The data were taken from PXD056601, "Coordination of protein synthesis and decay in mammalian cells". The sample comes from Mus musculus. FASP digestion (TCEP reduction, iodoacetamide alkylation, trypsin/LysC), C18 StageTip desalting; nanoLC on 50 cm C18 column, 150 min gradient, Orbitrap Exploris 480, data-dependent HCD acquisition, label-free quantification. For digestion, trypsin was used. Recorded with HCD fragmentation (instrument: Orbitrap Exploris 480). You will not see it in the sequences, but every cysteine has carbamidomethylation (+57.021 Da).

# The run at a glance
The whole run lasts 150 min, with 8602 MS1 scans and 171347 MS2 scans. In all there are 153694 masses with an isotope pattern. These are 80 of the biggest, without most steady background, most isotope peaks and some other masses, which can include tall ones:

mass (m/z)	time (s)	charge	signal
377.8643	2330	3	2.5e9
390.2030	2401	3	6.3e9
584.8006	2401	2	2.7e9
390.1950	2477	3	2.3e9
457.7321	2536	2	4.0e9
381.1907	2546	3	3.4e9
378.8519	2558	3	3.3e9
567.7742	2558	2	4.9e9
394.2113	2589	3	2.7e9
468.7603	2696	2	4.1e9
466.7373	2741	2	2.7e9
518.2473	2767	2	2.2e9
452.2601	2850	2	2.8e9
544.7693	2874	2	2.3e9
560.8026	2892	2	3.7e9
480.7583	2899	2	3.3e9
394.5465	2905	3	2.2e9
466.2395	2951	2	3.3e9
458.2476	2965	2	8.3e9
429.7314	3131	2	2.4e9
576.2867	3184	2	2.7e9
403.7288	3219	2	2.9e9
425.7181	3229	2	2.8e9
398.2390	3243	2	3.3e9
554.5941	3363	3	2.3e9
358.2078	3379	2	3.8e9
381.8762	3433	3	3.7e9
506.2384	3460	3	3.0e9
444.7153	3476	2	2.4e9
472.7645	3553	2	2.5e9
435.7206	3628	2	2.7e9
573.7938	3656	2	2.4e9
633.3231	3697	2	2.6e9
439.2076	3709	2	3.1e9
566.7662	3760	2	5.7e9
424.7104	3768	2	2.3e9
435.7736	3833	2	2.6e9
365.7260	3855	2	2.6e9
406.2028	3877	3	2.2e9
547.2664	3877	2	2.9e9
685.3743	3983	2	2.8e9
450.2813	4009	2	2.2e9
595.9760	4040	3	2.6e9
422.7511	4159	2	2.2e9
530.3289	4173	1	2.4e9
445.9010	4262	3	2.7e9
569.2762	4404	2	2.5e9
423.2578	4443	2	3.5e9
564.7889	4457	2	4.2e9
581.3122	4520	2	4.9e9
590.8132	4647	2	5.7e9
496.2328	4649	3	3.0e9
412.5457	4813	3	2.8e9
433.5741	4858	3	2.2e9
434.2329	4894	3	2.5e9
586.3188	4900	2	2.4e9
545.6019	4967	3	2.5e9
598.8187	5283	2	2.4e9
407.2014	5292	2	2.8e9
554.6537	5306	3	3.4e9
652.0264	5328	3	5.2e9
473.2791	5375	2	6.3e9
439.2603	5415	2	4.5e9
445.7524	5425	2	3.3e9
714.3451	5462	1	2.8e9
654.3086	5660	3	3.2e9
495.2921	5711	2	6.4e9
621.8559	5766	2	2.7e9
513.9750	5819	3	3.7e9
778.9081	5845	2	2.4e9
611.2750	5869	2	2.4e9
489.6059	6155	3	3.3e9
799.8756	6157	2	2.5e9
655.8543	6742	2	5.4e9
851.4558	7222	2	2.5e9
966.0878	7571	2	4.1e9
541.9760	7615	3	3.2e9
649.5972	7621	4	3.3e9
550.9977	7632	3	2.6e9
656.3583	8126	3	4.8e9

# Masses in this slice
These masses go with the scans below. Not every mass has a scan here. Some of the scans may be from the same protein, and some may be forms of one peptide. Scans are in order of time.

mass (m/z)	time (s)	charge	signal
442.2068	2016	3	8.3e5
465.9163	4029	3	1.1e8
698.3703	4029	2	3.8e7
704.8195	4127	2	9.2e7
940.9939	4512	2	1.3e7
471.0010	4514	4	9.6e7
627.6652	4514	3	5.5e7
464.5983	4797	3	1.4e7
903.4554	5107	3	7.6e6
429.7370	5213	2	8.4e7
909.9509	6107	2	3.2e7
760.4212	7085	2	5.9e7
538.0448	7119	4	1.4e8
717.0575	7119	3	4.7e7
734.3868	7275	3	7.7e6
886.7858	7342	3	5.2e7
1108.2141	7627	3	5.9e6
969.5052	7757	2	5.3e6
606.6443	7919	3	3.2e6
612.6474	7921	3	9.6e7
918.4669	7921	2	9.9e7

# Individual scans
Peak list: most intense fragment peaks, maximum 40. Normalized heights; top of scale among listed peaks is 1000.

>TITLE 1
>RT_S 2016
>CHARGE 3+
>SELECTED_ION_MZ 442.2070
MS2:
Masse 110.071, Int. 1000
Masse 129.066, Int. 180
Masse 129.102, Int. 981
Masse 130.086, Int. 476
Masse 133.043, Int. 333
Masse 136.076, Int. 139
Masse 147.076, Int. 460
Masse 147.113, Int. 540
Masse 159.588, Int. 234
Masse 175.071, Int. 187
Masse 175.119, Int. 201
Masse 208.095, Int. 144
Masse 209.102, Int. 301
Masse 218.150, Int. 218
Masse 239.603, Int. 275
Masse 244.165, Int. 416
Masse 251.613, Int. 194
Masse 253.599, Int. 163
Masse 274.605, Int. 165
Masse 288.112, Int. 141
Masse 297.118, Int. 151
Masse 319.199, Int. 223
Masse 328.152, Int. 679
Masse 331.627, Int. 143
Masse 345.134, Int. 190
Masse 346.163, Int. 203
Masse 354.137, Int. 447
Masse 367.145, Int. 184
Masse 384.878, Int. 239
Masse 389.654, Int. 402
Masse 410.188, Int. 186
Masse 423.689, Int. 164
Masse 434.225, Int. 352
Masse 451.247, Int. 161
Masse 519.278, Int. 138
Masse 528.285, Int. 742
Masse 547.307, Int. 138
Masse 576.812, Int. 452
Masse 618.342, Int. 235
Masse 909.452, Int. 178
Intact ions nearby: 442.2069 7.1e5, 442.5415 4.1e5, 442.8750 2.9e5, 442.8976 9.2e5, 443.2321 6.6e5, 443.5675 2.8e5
Sequences that fit:
1) HAHCSNALDTAK	0.99
Fragment matches:
Imm-H: 110.071
y1-H2O: 129.102
y1-NH3: 130.086
Imm-C(cam): 133.043
y1: 147.113
b2: 209.102
y2: 218.150
b4++: 253.599
b5-H2O++: 288.112
b5++: 297.118
y3: 319.199
b3-H2O: 328.152
b6-H2O++: 345.134
b3: 346.163
b6++: 354.137
b7++: 389.654
y4: 434.225
y5: 547.307
y6: 618.342

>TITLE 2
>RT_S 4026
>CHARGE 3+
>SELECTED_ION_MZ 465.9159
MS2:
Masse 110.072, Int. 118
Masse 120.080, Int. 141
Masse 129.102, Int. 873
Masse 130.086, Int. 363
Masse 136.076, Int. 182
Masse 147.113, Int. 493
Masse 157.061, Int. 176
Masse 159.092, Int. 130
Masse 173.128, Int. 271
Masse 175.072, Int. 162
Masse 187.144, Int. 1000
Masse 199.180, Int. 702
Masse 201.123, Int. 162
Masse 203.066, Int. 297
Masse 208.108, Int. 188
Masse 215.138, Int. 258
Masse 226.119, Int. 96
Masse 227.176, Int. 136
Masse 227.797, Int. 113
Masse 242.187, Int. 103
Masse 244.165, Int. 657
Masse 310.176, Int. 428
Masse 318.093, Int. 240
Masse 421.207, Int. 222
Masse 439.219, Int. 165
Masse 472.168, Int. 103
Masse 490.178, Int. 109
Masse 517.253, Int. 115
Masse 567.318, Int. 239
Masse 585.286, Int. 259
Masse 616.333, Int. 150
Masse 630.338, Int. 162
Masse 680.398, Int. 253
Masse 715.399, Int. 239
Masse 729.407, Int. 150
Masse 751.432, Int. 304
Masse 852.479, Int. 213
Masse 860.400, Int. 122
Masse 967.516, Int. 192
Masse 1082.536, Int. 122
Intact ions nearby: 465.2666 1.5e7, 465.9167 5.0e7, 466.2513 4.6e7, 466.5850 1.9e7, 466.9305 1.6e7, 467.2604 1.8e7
Sequences that fit:
1) ILSDDTALKEYK	0.99
Fragment matches:
y1-H2O: 129.102
y1-NH3: 130.086
Imm-Y: 136.076
y1: 147.113
int LS-CO: 173.128
int SD-CO: 175.072
a2: 199.180
int LS: 201.123
int SD: 203.066
b2: 227.176
int LK: 242.187
y2: 310.176
int SDD: 318.093
y3-H2O: 421.207
y3: 439.219
y4: 567.318
y10++: 585.286
y5: 680.398
y6: 751.432
y7: 852.479
y8: 967.516
y9: 1082.536

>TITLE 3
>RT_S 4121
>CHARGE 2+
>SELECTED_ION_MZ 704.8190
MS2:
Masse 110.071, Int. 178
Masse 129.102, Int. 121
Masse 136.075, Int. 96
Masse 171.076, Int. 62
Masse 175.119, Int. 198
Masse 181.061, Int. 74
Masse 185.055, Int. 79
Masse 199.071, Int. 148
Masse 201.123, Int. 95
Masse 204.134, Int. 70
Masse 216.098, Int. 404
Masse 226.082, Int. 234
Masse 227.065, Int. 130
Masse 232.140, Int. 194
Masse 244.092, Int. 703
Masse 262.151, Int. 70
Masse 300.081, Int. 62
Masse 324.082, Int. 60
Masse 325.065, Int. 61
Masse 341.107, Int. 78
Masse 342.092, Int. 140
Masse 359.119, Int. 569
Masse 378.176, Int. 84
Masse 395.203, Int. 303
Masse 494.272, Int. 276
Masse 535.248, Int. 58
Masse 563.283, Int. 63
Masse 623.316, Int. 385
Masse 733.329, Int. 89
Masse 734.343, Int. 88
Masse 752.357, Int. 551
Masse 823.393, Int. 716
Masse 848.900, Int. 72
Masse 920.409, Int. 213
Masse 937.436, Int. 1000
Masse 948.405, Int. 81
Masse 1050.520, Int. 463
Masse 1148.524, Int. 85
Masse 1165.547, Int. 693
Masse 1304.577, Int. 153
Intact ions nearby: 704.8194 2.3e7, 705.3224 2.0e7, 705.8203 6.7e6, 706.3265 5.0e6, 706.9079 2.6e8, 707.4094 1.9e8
Sequences that fit:
1) NEDLNAEEVYGR	0.99
Fragment matches:
Imm-Y: 136.075
y1: 175.119
a2: 216.098
b2-H2O: 226.082
b2-NH3: 227.065
y2: 232.140
b2: 244.092
b3-H2O: 341.107
b3-NH3: 342.092
b3: 359.119
y3-NH3: 378.176
y3: 395.203
y4: 494.272
y5: 623.316
y6-H2O: 734.343
y6: 752.357
y7: 823.393
y8-NH3: 920.409
y8: 937.436
y9: 1050.520
y10-NH3: 1148.524
y10: 1165.547

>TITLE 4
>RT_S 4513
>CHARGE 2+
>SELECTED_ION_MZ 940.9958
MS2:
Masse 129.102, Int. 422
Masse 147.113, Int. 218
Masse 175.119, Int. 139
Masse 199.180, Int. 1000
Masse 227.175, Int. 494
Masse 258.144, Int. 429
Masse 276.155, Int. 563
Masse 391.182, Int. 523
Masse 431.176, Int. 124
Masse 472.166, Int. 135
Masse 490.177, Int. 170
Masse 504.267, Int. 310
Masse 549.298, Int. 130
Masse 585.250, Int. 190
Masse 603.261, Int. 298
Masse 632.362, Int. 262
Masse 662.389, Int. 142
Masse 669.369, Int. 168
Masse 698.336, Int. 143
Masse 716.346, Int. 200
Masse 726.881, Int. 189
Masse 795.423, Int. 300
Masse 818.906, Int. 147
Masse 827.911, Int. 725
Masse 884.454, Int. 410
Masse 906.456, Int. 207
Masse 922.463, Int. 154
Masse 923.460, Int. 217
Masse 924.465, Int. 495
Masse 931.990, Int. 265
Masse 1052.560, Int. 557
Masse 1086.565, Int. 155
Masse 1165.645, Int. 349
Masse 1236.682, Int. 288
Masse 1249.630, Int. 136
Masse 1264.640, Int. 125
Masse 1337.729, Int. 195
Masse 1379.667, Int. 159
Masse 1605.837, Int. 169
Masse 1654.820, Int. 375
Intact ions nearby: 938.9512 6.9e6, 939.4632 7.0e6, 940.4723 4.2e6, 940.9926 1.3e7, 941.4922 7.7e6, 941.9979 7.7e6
Against scan 2, the neutral mass is about 485.25 Da heavier. Shared peaks include that scan's b2 and y1. Shifted by that mass: scan 2's y2 to 795.423 (y6 here), y3 to 924.465 (y7 here), y4 to 1052.560 (y8 here), y5 to 1165.645 (y9 here), y6 to 1236.682 (y10 here).
Sequences that fit:
1) ILSDDTALKEYKIDEK	0.99
Fragment matches:
y1-H2O: 129.102
y1: 147.113
a2: 199.180
b2: 227.175
y2-H2O: 258.144
y2: 276.155
y3: 391.182
int LSDD: 431.176
y4: 504.267
int KEYK: 549.298
y5: 632.362
y11++: 669.369
b7-H2O: 698.336
b7: 716.346
y12++: 726.881
y6: 795.423
y14-H2O++: 818.906
y14++: 827.911
y15++: 884.454
y7-H2O: 906.456
y7: 924.465
p-H2O++: 931.990
y8: 1052.560
b10: 1086.565
y9: 1165.645
y10: 1236.682
b11: 1249.630
y11: 1337.729
b14: 1605.837
y14: 1654.820

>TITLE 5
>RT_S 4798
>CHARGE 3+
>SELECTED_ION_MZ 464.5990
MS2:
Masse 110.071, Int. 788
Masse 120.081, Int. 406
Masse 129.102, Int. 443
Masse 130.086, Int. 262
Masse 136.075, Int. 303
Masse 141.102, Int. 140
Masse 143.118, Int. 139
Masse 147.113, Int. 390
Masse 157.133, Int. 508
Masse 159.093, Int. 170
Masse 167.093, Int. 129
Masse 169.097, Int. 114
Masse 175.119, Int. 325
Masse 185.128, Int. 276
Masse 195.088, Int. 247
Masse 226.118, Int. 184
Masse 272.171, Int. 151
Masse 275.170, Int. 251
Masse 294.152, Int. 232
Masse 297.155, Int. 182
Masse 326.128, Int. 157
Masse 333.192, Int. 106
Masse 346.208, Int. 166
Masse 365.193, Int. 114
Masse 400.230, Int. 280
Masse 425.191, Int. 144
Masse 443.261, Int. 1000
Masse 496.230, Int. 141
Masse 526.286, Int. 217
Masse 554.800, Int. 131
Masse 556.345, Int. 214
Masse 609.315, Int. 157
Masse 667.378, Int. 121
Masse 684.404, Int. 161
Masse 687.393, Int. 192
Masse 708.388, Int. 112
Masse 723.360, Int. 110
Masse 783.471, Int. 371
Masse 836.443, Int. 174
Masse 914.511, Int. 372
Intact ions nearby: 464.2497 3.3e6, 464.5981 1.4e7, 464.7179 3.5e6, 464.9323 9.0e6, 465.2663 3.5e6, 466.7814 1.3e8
Sequences that fit:
1) LAVGHMVQLPAGAK	0.99
Fragment matches:
Imm-H: 110.071
y1-H2O: 129.102
y1-NH3: 130.086
int PA-CO: 141.102
y1: 147.113
a2: 157.133
int GH-CO: 167.093
int PA: 169.097
b2: 185.128
int GH: 195.088
int PAG: 226.118
y3: 275.170
int PAGA: 297.155
int GHM: 326.128
y4: 346.208
int AVGH: 365.193
y5: 443.261
int HMVQ: 496.230
y10++: 526.286
y11++: 554.800
y6: 556.345
b6: 609.315
y7-NH3: 667.378
y7: 684.404
b7: 708.388
y8: 783.471
b8: 836.443
y9: 914.511

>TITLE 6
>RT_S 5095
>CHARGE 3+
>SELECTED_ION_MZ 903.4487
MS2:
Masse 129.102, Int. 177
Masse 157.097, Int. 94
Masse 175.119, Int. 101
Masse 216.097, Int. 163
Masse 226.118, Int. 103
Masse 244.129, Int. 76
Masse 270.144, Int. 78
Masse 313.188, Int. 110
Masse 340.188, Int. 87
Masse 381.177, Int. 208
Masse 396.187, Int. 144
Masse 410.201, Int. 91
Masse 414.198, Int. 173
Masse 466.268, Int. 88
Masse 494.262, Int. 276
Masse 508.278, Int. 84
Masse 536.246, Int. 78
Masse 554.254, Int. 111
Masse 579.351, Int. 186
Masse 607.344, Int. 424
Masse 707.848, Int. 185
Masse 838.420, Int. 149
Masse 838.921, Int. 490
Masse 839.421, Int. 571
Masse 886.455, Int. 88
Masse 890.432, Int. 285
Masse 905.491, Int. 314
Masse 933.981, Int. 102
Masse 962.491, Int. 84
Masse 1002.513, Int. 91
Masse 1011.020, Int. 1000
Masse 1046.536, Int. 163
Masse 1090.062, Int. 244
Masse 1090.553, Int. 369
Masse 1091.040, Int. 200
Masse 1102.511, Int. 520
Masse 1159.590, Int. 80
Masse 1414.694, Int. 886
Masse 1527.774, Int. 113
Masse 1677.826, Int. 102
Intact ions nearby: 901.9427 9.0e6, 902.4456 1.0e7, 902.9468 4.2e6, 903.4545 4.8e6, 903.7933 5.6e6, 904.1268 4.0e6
Sequences that fit: unknown

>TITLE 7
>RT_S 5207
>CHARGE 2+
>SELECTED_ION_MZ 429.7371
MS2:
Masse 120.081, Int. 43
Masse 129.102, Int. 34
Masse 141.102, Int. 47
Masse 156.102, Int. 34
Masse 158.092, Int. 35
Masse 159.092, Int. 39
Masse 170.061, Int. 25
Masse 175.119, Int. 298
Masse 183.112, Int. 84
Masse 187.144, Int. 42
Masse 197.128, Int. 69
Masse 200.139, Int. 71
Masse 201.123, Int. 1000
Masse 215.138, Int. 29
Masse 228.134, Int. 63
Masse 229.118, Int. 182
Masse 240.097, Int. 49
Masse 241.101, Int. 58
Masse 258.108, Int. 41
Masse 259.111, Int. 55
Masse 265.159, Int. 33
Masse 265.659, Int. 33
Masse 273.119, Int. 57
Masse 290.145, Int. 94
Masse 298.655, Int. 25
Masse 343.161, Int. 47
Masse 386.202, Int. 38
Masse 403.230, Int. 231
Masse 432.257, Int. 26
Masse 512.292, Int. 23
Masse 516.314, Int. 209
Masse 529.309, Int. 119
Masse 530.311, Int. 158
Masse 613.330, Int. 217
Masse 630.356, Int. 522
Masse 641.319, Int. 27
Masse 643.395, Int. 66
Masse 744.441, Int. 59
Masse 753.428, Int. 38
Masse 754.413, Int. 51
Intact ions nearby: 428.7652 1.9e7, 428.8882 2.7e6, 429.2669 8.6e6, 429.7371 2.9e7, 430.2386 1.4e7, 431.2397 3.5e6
Sequences that fit:
1) DLNLLDR	0.80
2) other	0.20
Fragment matches:
y1-NH3: 158.092
y1: 175.119
int LN-CO: 200.139
a2: 201.123
int LN: 228.134
b2: 229.118
y2-NH3: 273.119
y2: 290.145
b3: 343.161
y3-NH3: 386.202
y3: 403.230
y4: 516.314
y5-NH3: 613.330
y5: 630.356

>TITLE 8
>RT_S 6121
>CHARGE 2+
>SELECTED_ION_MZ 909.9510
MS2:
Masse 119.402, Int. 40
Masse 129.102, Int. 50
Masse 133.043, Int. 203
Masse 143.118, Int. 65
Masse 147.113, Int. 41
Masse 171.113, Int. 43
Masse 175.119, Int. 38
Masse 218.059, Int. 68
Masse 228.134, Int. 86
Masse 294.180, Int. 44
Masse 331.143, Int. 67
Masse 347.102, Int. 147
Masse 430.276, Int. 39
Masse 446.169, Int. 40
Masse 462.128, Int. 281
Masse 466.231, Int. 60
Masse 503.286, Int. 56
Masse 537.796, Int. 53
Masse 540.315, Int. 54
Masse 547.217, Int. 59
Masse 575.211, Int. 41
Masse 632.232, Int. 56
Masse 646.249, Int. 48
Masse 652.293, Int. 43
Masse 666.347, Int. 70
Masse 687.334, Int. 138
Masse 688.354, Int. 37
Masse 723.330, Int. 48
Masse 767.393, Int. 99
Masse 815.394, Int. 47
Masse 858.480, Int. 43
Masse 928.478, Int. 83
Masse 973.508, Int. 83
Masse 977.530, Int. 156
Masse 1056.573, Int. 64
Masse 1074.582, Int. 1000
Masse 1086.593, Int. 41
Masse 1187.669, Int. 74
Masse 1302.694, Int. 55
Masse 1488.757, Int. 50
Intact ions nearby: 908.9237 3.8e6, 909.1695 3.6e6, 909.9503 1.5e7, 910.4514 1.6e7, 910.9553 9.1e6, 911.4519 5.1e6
Sequences that fit:
1) AVCGEDLPPLTYDQLK	0.99
Fragment matches:
y1-H2O: 129.102
Imm-C(cam): 133.043
a2: 143.118
y1: 147.113
b2: 171.113
int CG: 218.059
b3: 331.143
int CGE: 347.102
int VCGE: 446.169
int CGED: 462.128
y4: 503.286
y9++: 537.796
b6: 632.232
y5: 666.347
int PPLTYD: 687.334
y6: 767.393
y8: 977.530
y9-H2O: 1056.573
y9: 1074.582
y10: 1187.669
y11: 1302.694
y13: 1488.757

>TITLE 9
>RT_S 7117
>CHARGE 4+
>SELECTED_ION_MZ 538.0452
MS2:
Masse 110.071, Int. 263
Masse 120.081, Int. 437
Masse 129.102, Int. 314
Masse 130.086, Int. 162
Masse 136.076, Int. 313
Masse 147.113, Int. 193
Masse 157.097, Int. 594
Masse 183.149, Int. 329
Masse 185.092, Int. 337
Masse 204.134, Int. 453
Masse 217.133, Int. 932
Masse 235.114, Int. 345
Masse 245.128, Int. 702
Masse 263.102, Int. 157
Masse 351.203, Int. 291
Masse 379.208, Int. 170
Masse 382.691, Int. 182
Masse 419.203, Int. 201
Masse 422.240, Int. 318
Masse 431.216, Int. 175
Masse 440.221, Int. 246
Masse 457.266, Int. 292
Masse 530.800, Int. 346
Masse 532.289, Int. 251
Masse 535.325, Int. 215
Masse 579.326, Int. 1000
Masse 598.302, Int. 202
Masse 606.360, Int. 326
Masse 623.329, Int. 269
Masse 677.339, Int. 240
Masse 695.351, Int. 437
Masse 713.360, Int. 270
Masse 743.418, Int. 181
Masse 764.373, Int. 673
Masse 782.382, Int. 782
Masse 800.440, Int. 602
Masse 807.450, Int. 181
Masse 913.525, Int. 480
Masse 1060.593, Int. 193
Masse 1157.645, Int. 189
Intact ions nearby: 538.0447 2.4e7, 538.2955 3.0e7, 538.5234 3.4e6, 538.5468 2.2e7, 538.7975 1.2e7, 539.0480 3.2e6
Sequences that fit:
1) SPPHIYSPIPFLGHAIAFGK	0.99
Fragment matches:
Imm-H: 110.071
Imm-F: 120.081
y1-H2O: 129.102
y1-NH3: 130.086
Imm-Y: 136.076
y1: 147.113
a2: 157.097
b2: 185.092
y2: 204.134
int PF-CO: 217.133
int PF: 245.128
y3: 351.203
int LGHA: 379.208
b7-H2O++: 382.691
b4: 419.203
y4: 422.240
b8-H2O++: 431.216
b8++: 440.221
y9++: 457.266
y10++: 530.800
b5: 532.289
y5: 535.325
y11++: 579.326
int PHIYS: 598.302
y6: 606.360
int PFLGHA: 623.329
b6-H2O: 677.339
b6: 695.351
y7: 743.418
b7-H2O: 764.373
b7: 782.382
y8: 800.440
y9: 913.525
y10: 1060.593
y11: 1157.645

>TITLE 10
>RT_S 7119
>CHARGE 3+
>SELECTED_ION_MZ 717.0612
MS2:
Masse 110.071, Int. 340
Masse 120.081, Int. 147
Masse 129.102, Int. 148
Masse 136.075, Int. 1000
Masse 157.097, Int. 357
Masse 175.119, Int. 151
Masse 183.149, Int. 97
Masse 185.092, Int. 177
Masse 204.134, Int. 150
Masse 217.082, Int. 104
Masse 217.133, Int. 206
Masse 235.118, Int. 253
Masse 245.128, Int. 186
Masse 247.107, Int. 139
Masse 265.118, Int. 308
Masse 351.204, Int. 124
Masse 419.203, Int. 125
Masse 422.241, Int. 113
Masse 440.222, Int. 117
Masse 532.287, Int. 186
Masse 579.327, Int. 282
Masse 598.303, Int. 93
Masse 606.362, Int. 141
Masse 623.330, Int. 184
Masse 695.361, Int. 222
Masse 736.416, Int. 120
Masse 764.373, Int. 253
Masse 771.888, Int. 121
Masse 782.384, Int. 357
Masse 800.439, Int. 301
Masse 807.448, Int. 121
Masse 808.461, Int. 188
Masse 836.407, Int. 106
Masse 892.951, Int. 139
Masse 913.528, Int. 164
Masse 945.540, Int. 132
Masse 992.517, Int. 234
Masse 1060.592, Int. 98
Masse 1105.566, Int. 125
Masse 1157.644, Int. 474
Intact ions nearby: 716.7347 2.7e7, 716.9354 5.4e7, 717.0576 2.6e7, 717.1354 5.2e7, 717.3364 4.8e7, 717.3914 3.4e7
Same neutral mass as scan 9, at another charge and at about the same time. The peaks in common include that scan's y3, y4, y6, y8, y9, y10, y11 and y11++.
Sequences that fit:
1) SPPHIYSPIPFLGHAIAFGK	0.90
Fragment matches:
Imm-H: 110.071
Imm-F: 120.081
y1-H2O: 129.102
Imm-Y: 136.075
a2: 157.097
b2: 185.092
y2: 204.134
int PF-CO: 217.133
int PH: 235.118
int PF: 245.128
y3: 351.204
b4: 419.203
y4: 422.241
b8++: 440.222
b5: 532.287
y11++: 579.327
y6: 606.362
int PFLGHA: 623.330
b7-H2O: 764.373
b7: 782.384
y8: 800.439
y9: 913.528
b9: 992.517
y10: 1060.592
y11: 1157.644

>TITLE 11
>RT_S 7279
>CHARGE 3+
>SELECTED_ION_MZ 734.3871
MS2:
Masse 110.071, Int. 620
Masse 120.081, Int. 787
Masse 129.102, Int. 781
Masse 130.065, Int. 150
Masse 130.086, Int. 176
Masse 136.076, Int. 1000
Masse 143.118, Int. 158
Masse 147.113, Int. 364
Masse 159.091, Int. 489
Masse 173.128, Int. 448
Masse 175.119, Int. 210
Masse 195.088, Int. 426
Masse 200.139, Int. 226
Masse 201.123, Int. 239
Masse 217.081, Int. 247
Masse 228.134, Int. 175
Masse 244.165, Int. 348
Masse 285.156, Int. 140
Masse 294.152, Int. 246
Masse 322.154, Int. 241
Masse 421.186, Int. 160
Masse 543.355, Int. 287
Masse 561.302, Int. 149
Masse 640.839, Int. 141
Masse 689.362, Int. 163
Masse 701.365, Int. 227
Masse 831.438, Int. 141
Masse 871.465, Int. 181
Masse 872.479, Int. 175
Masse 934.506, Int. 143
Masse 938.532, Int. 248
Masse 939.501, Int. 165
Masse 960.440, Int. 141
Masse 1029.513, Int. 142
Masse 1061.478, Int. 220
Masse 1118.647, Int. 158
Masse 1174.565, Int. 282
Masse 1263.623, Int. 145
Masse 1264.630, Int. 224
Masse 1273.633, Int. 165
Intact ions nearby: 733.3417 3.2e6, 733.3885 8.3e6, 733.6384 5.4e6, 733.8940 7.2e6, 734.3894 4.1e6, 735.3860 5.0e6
Sequences that fit: no reliable match

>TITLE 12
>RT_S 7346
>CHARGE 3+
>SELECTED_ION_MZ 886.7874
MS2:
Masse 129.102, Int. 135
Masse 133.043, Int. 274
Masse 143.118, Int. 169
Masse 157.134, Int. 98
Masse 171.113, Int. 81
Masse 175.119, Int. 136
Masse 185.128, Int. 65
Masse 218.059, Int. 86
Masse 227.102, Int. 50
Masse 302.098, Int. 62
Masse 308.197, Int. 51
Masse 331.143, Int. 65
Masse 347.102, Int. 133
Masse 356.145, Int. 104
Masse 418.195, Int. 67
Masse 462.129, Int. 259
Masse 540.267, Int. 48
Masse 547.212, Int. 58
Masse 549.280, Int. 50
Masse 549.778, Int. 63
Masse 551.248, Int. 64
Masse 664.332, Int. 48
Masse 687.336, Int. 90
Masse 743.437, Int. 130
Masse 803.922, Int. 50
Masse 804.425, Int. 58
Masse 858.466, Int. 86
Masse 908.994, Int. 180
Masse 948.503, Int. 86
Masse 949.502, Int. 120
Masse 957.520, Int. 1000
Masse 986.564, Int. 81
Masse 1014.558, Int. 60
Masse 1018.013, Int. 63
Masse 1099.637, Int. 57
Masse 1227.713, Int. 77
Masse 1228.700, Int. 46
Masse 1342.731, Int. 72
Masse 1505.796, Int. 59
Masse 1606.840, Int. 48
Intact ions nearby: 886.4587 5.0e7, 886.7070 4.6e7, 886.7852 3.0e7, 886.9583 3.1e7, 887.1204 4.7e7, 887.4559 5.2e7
Compared with scan 8, the neutral mass is about 839.45 Da heavier. Shared peaks include that scan's b2 and b3. Moved by the same mass, divided by the ion's charge: that scan's y1 to 986.564 (y8 here), y4 to 1342.731 (y11 here), y5 to 1505.796 (y12 here), y6 to 1606.840 (y13 here), y9++ to 957.520 (y16++ here).
Sequences that fit:
1) AVCGEDLPPLTYDQLKDLNLLDR	0.99
Fragment matches:
Imm-C(cam): 133.043
a2: 143.118
b2: 171.113
y1: 175.119
int CG: 218.059
int GED: 302.098
int LPP: 308.197
b3: 331.143
int CGE: 347.102
int CGED: 462.129
int PPLTYD: 687.336
y6: 743.437
y13++: 803.922
y13++ isotope: 804.425
y7: 858.466
y15++: 908.994
y16++: 957.520
y8: 986.564
y9: 1099.637
y10: 1227.713
y11: 1342.731
y12: 1505.796
y13: 1606.840

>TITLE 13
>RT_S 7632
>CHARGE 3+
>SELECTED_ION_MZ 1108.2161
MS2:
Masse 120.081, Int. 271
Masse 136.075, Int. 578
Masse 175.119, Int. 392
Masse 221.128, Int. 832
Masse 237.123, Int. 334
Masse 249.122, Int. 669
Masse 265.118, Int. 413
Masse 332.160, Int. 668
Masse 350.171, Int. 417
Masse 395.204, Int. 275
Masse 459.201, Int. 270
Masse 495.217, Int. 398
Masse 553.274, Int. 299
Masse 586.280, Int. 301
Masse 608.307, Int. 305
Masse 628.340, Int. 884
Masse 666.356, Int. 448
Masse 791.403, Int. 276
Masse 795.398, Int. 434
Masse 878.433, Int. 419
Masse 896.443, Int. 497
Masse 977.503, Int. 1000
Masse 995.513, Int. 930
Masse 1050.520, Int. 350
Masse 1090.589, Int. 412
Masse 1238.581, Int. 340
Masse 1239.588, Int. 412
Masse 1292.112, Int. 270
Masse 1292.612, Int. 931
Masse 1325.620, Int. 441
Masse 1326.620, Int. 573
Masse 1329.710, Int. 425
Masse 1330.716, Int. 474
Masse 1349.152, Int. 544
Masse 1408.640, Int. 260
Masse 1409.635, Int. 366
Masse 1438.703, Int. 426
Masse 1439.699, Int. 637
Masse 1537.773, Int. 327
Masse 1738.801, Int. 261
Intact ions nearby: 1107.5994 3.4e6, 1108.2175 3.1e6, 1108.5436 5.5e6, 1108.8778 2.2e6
Compared with scan 3, the neutral mass is about 1914.00 Da heavier. Recurring here: that scan's y1, y3 and y9.
Sequences that fit:
1) TFTYLLGSDAAALLFN[Deamidated]SKNEDLNAEEVYGR	0.55
2) TFTYLLGSDAAALLFNSKN[Deamidated]EDLNAEEVYGR	0.25
3) TFTYLLGSDAAALLFNSKNEDLNAEEVYGR with an M+1 precursor	0.05
4) other	0.15
Fragment matches for the first candidate:
Imm-F: 120.081
Imm-Y: 136.075
y1: 175.119
a2: 221.128
b2: 249.122
b3-H2O: 332.160
b3: 350.171
y3: 395.204
b4-H2O: 495.217
b5-H2O: 608.307
y9: 1050.520
y24++: 1292.612
y25++: 1349.152
y12: 1408.640
y12 isotope: 1409.635
y15: 1738.801

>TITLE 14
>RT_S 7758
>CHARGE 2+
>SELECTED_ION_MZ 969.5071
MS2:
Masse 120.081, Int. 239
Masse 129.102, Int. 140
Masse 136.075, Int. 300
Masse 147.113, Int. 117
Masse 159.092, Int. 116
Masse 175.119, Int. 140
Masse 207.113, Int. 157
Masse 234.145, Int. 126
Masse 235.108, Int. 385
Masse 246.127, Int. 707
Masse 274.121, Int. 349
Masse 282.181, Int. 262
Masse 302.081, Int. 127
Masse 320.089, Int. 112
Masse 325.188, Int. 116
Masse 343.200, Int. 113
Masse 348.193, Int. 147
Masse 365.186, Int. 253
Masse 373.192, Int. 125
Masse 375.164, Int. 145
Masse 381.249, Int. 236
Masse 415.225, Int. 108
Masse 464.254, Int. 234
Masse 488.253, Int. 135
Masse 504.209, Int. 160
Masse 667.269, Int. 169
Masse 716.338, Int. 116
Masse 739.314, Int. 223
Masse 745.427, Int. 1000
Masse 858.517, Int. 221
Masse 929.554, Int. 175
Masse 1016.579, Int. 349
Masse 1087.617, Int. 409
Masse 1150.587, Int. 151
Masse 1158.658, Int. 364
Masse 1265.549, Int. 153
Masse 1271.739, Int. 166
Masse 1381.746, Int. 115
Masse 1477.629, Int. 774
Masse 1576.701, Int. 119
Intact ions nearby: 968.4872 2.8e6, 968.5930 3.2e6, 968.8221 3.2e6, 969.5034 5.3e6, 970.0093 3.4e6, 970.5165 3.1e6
Sequences that fit:
1) YAICSALAASALPALVMSK with an M+1 precursor	0.90
Fragment matches:
y1-H2O: 129.102
Imm-Y: 136.075
y1: 147.113
a2: 207.113
y2: 234.145
b2: 235.108
int IC-CO: 246.127
int IC: 274.121
int ALP: 282.181
int SALA: 343.200
b3: 348.193
y3: 365.186
int PALV: 381.249
y4: 464.254
y7: 745.427
y8: 858.517
y9: 929.554
y10: 1016.579
y11: 1087.617
y12: 1158.658
y13: 1271.739

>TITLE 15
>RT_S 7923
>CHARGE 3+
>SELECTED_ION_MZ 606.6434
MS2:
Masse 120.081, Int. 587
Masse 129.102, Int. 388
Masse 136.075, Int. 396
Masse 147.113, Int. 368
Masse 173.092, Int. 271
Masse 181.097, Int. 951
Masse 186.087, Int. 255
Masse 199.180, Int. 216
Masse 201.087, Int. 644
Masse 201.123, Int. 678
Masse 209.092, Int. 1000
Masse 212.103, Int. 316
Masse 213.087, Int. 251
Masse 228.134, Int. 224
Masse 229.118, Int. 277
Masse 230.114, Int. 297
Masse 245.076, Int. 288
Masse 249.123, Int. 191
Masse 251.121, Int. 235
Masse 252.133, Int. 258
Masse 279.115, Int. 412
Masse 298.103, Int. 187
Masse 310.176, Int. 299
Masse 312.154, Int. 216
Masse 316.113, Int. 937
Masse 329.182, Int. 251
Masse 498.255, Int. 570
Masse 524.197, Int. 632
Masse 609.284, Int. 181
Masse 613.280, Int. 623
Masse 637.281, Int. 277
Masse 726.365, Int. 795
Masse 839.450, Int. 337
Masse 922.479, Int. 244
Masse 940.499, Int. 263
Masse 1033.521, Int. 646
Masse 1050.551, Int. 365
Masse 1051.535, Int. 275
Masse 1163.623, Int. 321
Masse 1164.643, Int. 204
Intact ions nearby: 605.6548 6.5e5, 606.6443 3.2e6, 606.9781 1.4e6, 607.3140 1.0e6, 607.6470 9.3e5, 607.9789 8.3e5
Sequences that fit: none found

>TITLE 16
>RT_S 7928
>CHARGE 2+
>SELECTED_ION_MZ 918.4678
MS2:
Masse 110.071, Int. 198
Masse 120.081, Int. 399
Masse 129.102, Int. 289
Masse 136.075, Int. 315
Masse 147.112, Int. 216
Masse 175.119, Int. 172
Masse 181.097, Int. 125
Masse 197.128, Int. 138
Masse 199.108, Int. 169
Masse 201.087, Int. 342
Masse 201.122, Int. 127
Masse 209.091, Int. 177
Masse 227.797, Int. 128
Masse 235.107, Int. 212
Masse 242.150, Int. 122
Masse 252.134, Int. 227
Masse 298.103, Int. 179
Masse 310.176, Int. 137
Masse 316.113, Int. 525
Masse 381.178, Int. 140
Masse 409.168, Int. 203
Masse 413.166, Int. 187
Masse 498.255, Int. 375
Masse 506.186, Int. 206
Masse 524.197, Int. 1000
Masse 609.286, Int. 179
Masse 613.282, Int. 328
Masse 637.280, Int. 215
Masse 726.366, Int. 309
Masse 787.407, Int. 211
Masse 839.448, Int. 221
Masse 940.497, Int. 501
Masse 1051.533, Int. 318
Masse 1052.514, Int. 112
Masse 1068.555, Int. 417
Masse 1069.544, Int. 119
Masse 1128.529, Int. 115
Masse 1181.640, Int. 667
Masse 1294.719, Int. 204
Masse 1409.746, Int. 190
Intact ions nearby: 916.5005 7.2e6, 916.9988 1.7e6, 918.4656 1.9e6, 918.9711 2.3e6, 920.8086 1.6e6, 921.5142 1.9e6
Sequences that fit:
1) EPAEDILQTLLDSTYK	0.99
Fragment matches:
y1-H2O: 129.102
Imm-Y: 136.075
y1: 147.112
a2: 199.108
int AE: 201.087
b2-H2O: 209.091
int LQ: 242.150
int AED-H2O: 298.103
y2: 310.176
int AED: 316.113
b4-H2O: 409.168
int PAED: 413.166
y4: 498.255
b5-H2O: 524.197
y5: 613.282
b6-H2O: 637.280
y6: 726.366
y7: 839.448
y8: 940.497
y9-NH3: 1051.533
y9: 1068.555
y10: 1181.640
y11: 1294.719
y12: 1409.746

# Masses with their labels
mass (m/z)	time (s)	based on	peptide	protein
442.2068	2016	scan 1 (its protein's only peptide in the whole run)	HAHCSNALDTAK	Lcor (rests on one peptide)
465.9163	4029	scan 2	ILSDDTALKEYK	Rad23b
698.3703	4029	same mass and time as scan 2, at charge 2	ILSDDTALKEYK	Rad23b
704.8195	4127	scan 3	NEDLNAEEVYGR	Cyp51a1
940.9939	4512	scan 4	ILSDDTALKEYKIDEK	Rad23b
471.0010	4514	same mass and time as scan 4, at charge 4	ILSDDTALKEYKIDEK	Rad23b
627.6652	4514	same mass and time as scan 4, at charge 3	ILSDDTALKEYKIDEK	Rad23b
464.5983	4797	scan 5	LAVGHMVQLPAGAK	Cyp51a1
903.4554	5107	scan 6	unknown	-
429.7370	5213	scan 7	DLNLLDR (uncertain)	Cyp51a1, if the peptide is right
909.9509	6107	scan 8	AVCGEDLPPLTYDQLK	Cyp51a1
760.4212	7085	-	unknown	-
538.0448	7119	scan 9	SPPHIYSPIPFLGHAIAFGK	Cyp51a1
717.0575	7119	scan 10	SPPHIYSPIPFLGHAIAFGK	Cyp51a1
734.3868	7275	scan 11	unknown	-
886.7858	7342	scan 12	AVCGEDLPPLTYDQLKDLNLLDR	Cyp51a1
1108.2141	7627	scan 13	TFTYLLGSDAAALLFN[Deamidated]SKNEDLNAEEVYGR (modification uncertain)	Cyp51a1
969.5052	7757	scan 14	YAICSALAASALPALVMSK with an M+1 precursor	Rpl4
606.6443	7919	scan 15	unknown	-
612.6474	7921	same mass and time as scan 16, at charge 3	EPAEDILQTLLDSTYK	Cyp51a1
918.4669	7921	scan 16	EPAEDILQTLLDSTYK	Cyp51a1

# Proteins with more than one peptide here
- Scans 2 and 4: 2 peptides of UV excision repair protein RAD23 homolog B (Rad23b, P54728). These scans cover residues 52-67 of its 416 residues.
- Scans 3, 5, 8, 9, 10, 12, 13 and 16: 7 peptides of Lanosterol 14-alpha demethylase (Cyp51a1, Q8K0C4). These scans cover residues 46-79, 104-133, 276-291 and 343-365 of its 503 residues. Scan 7 may belong here too.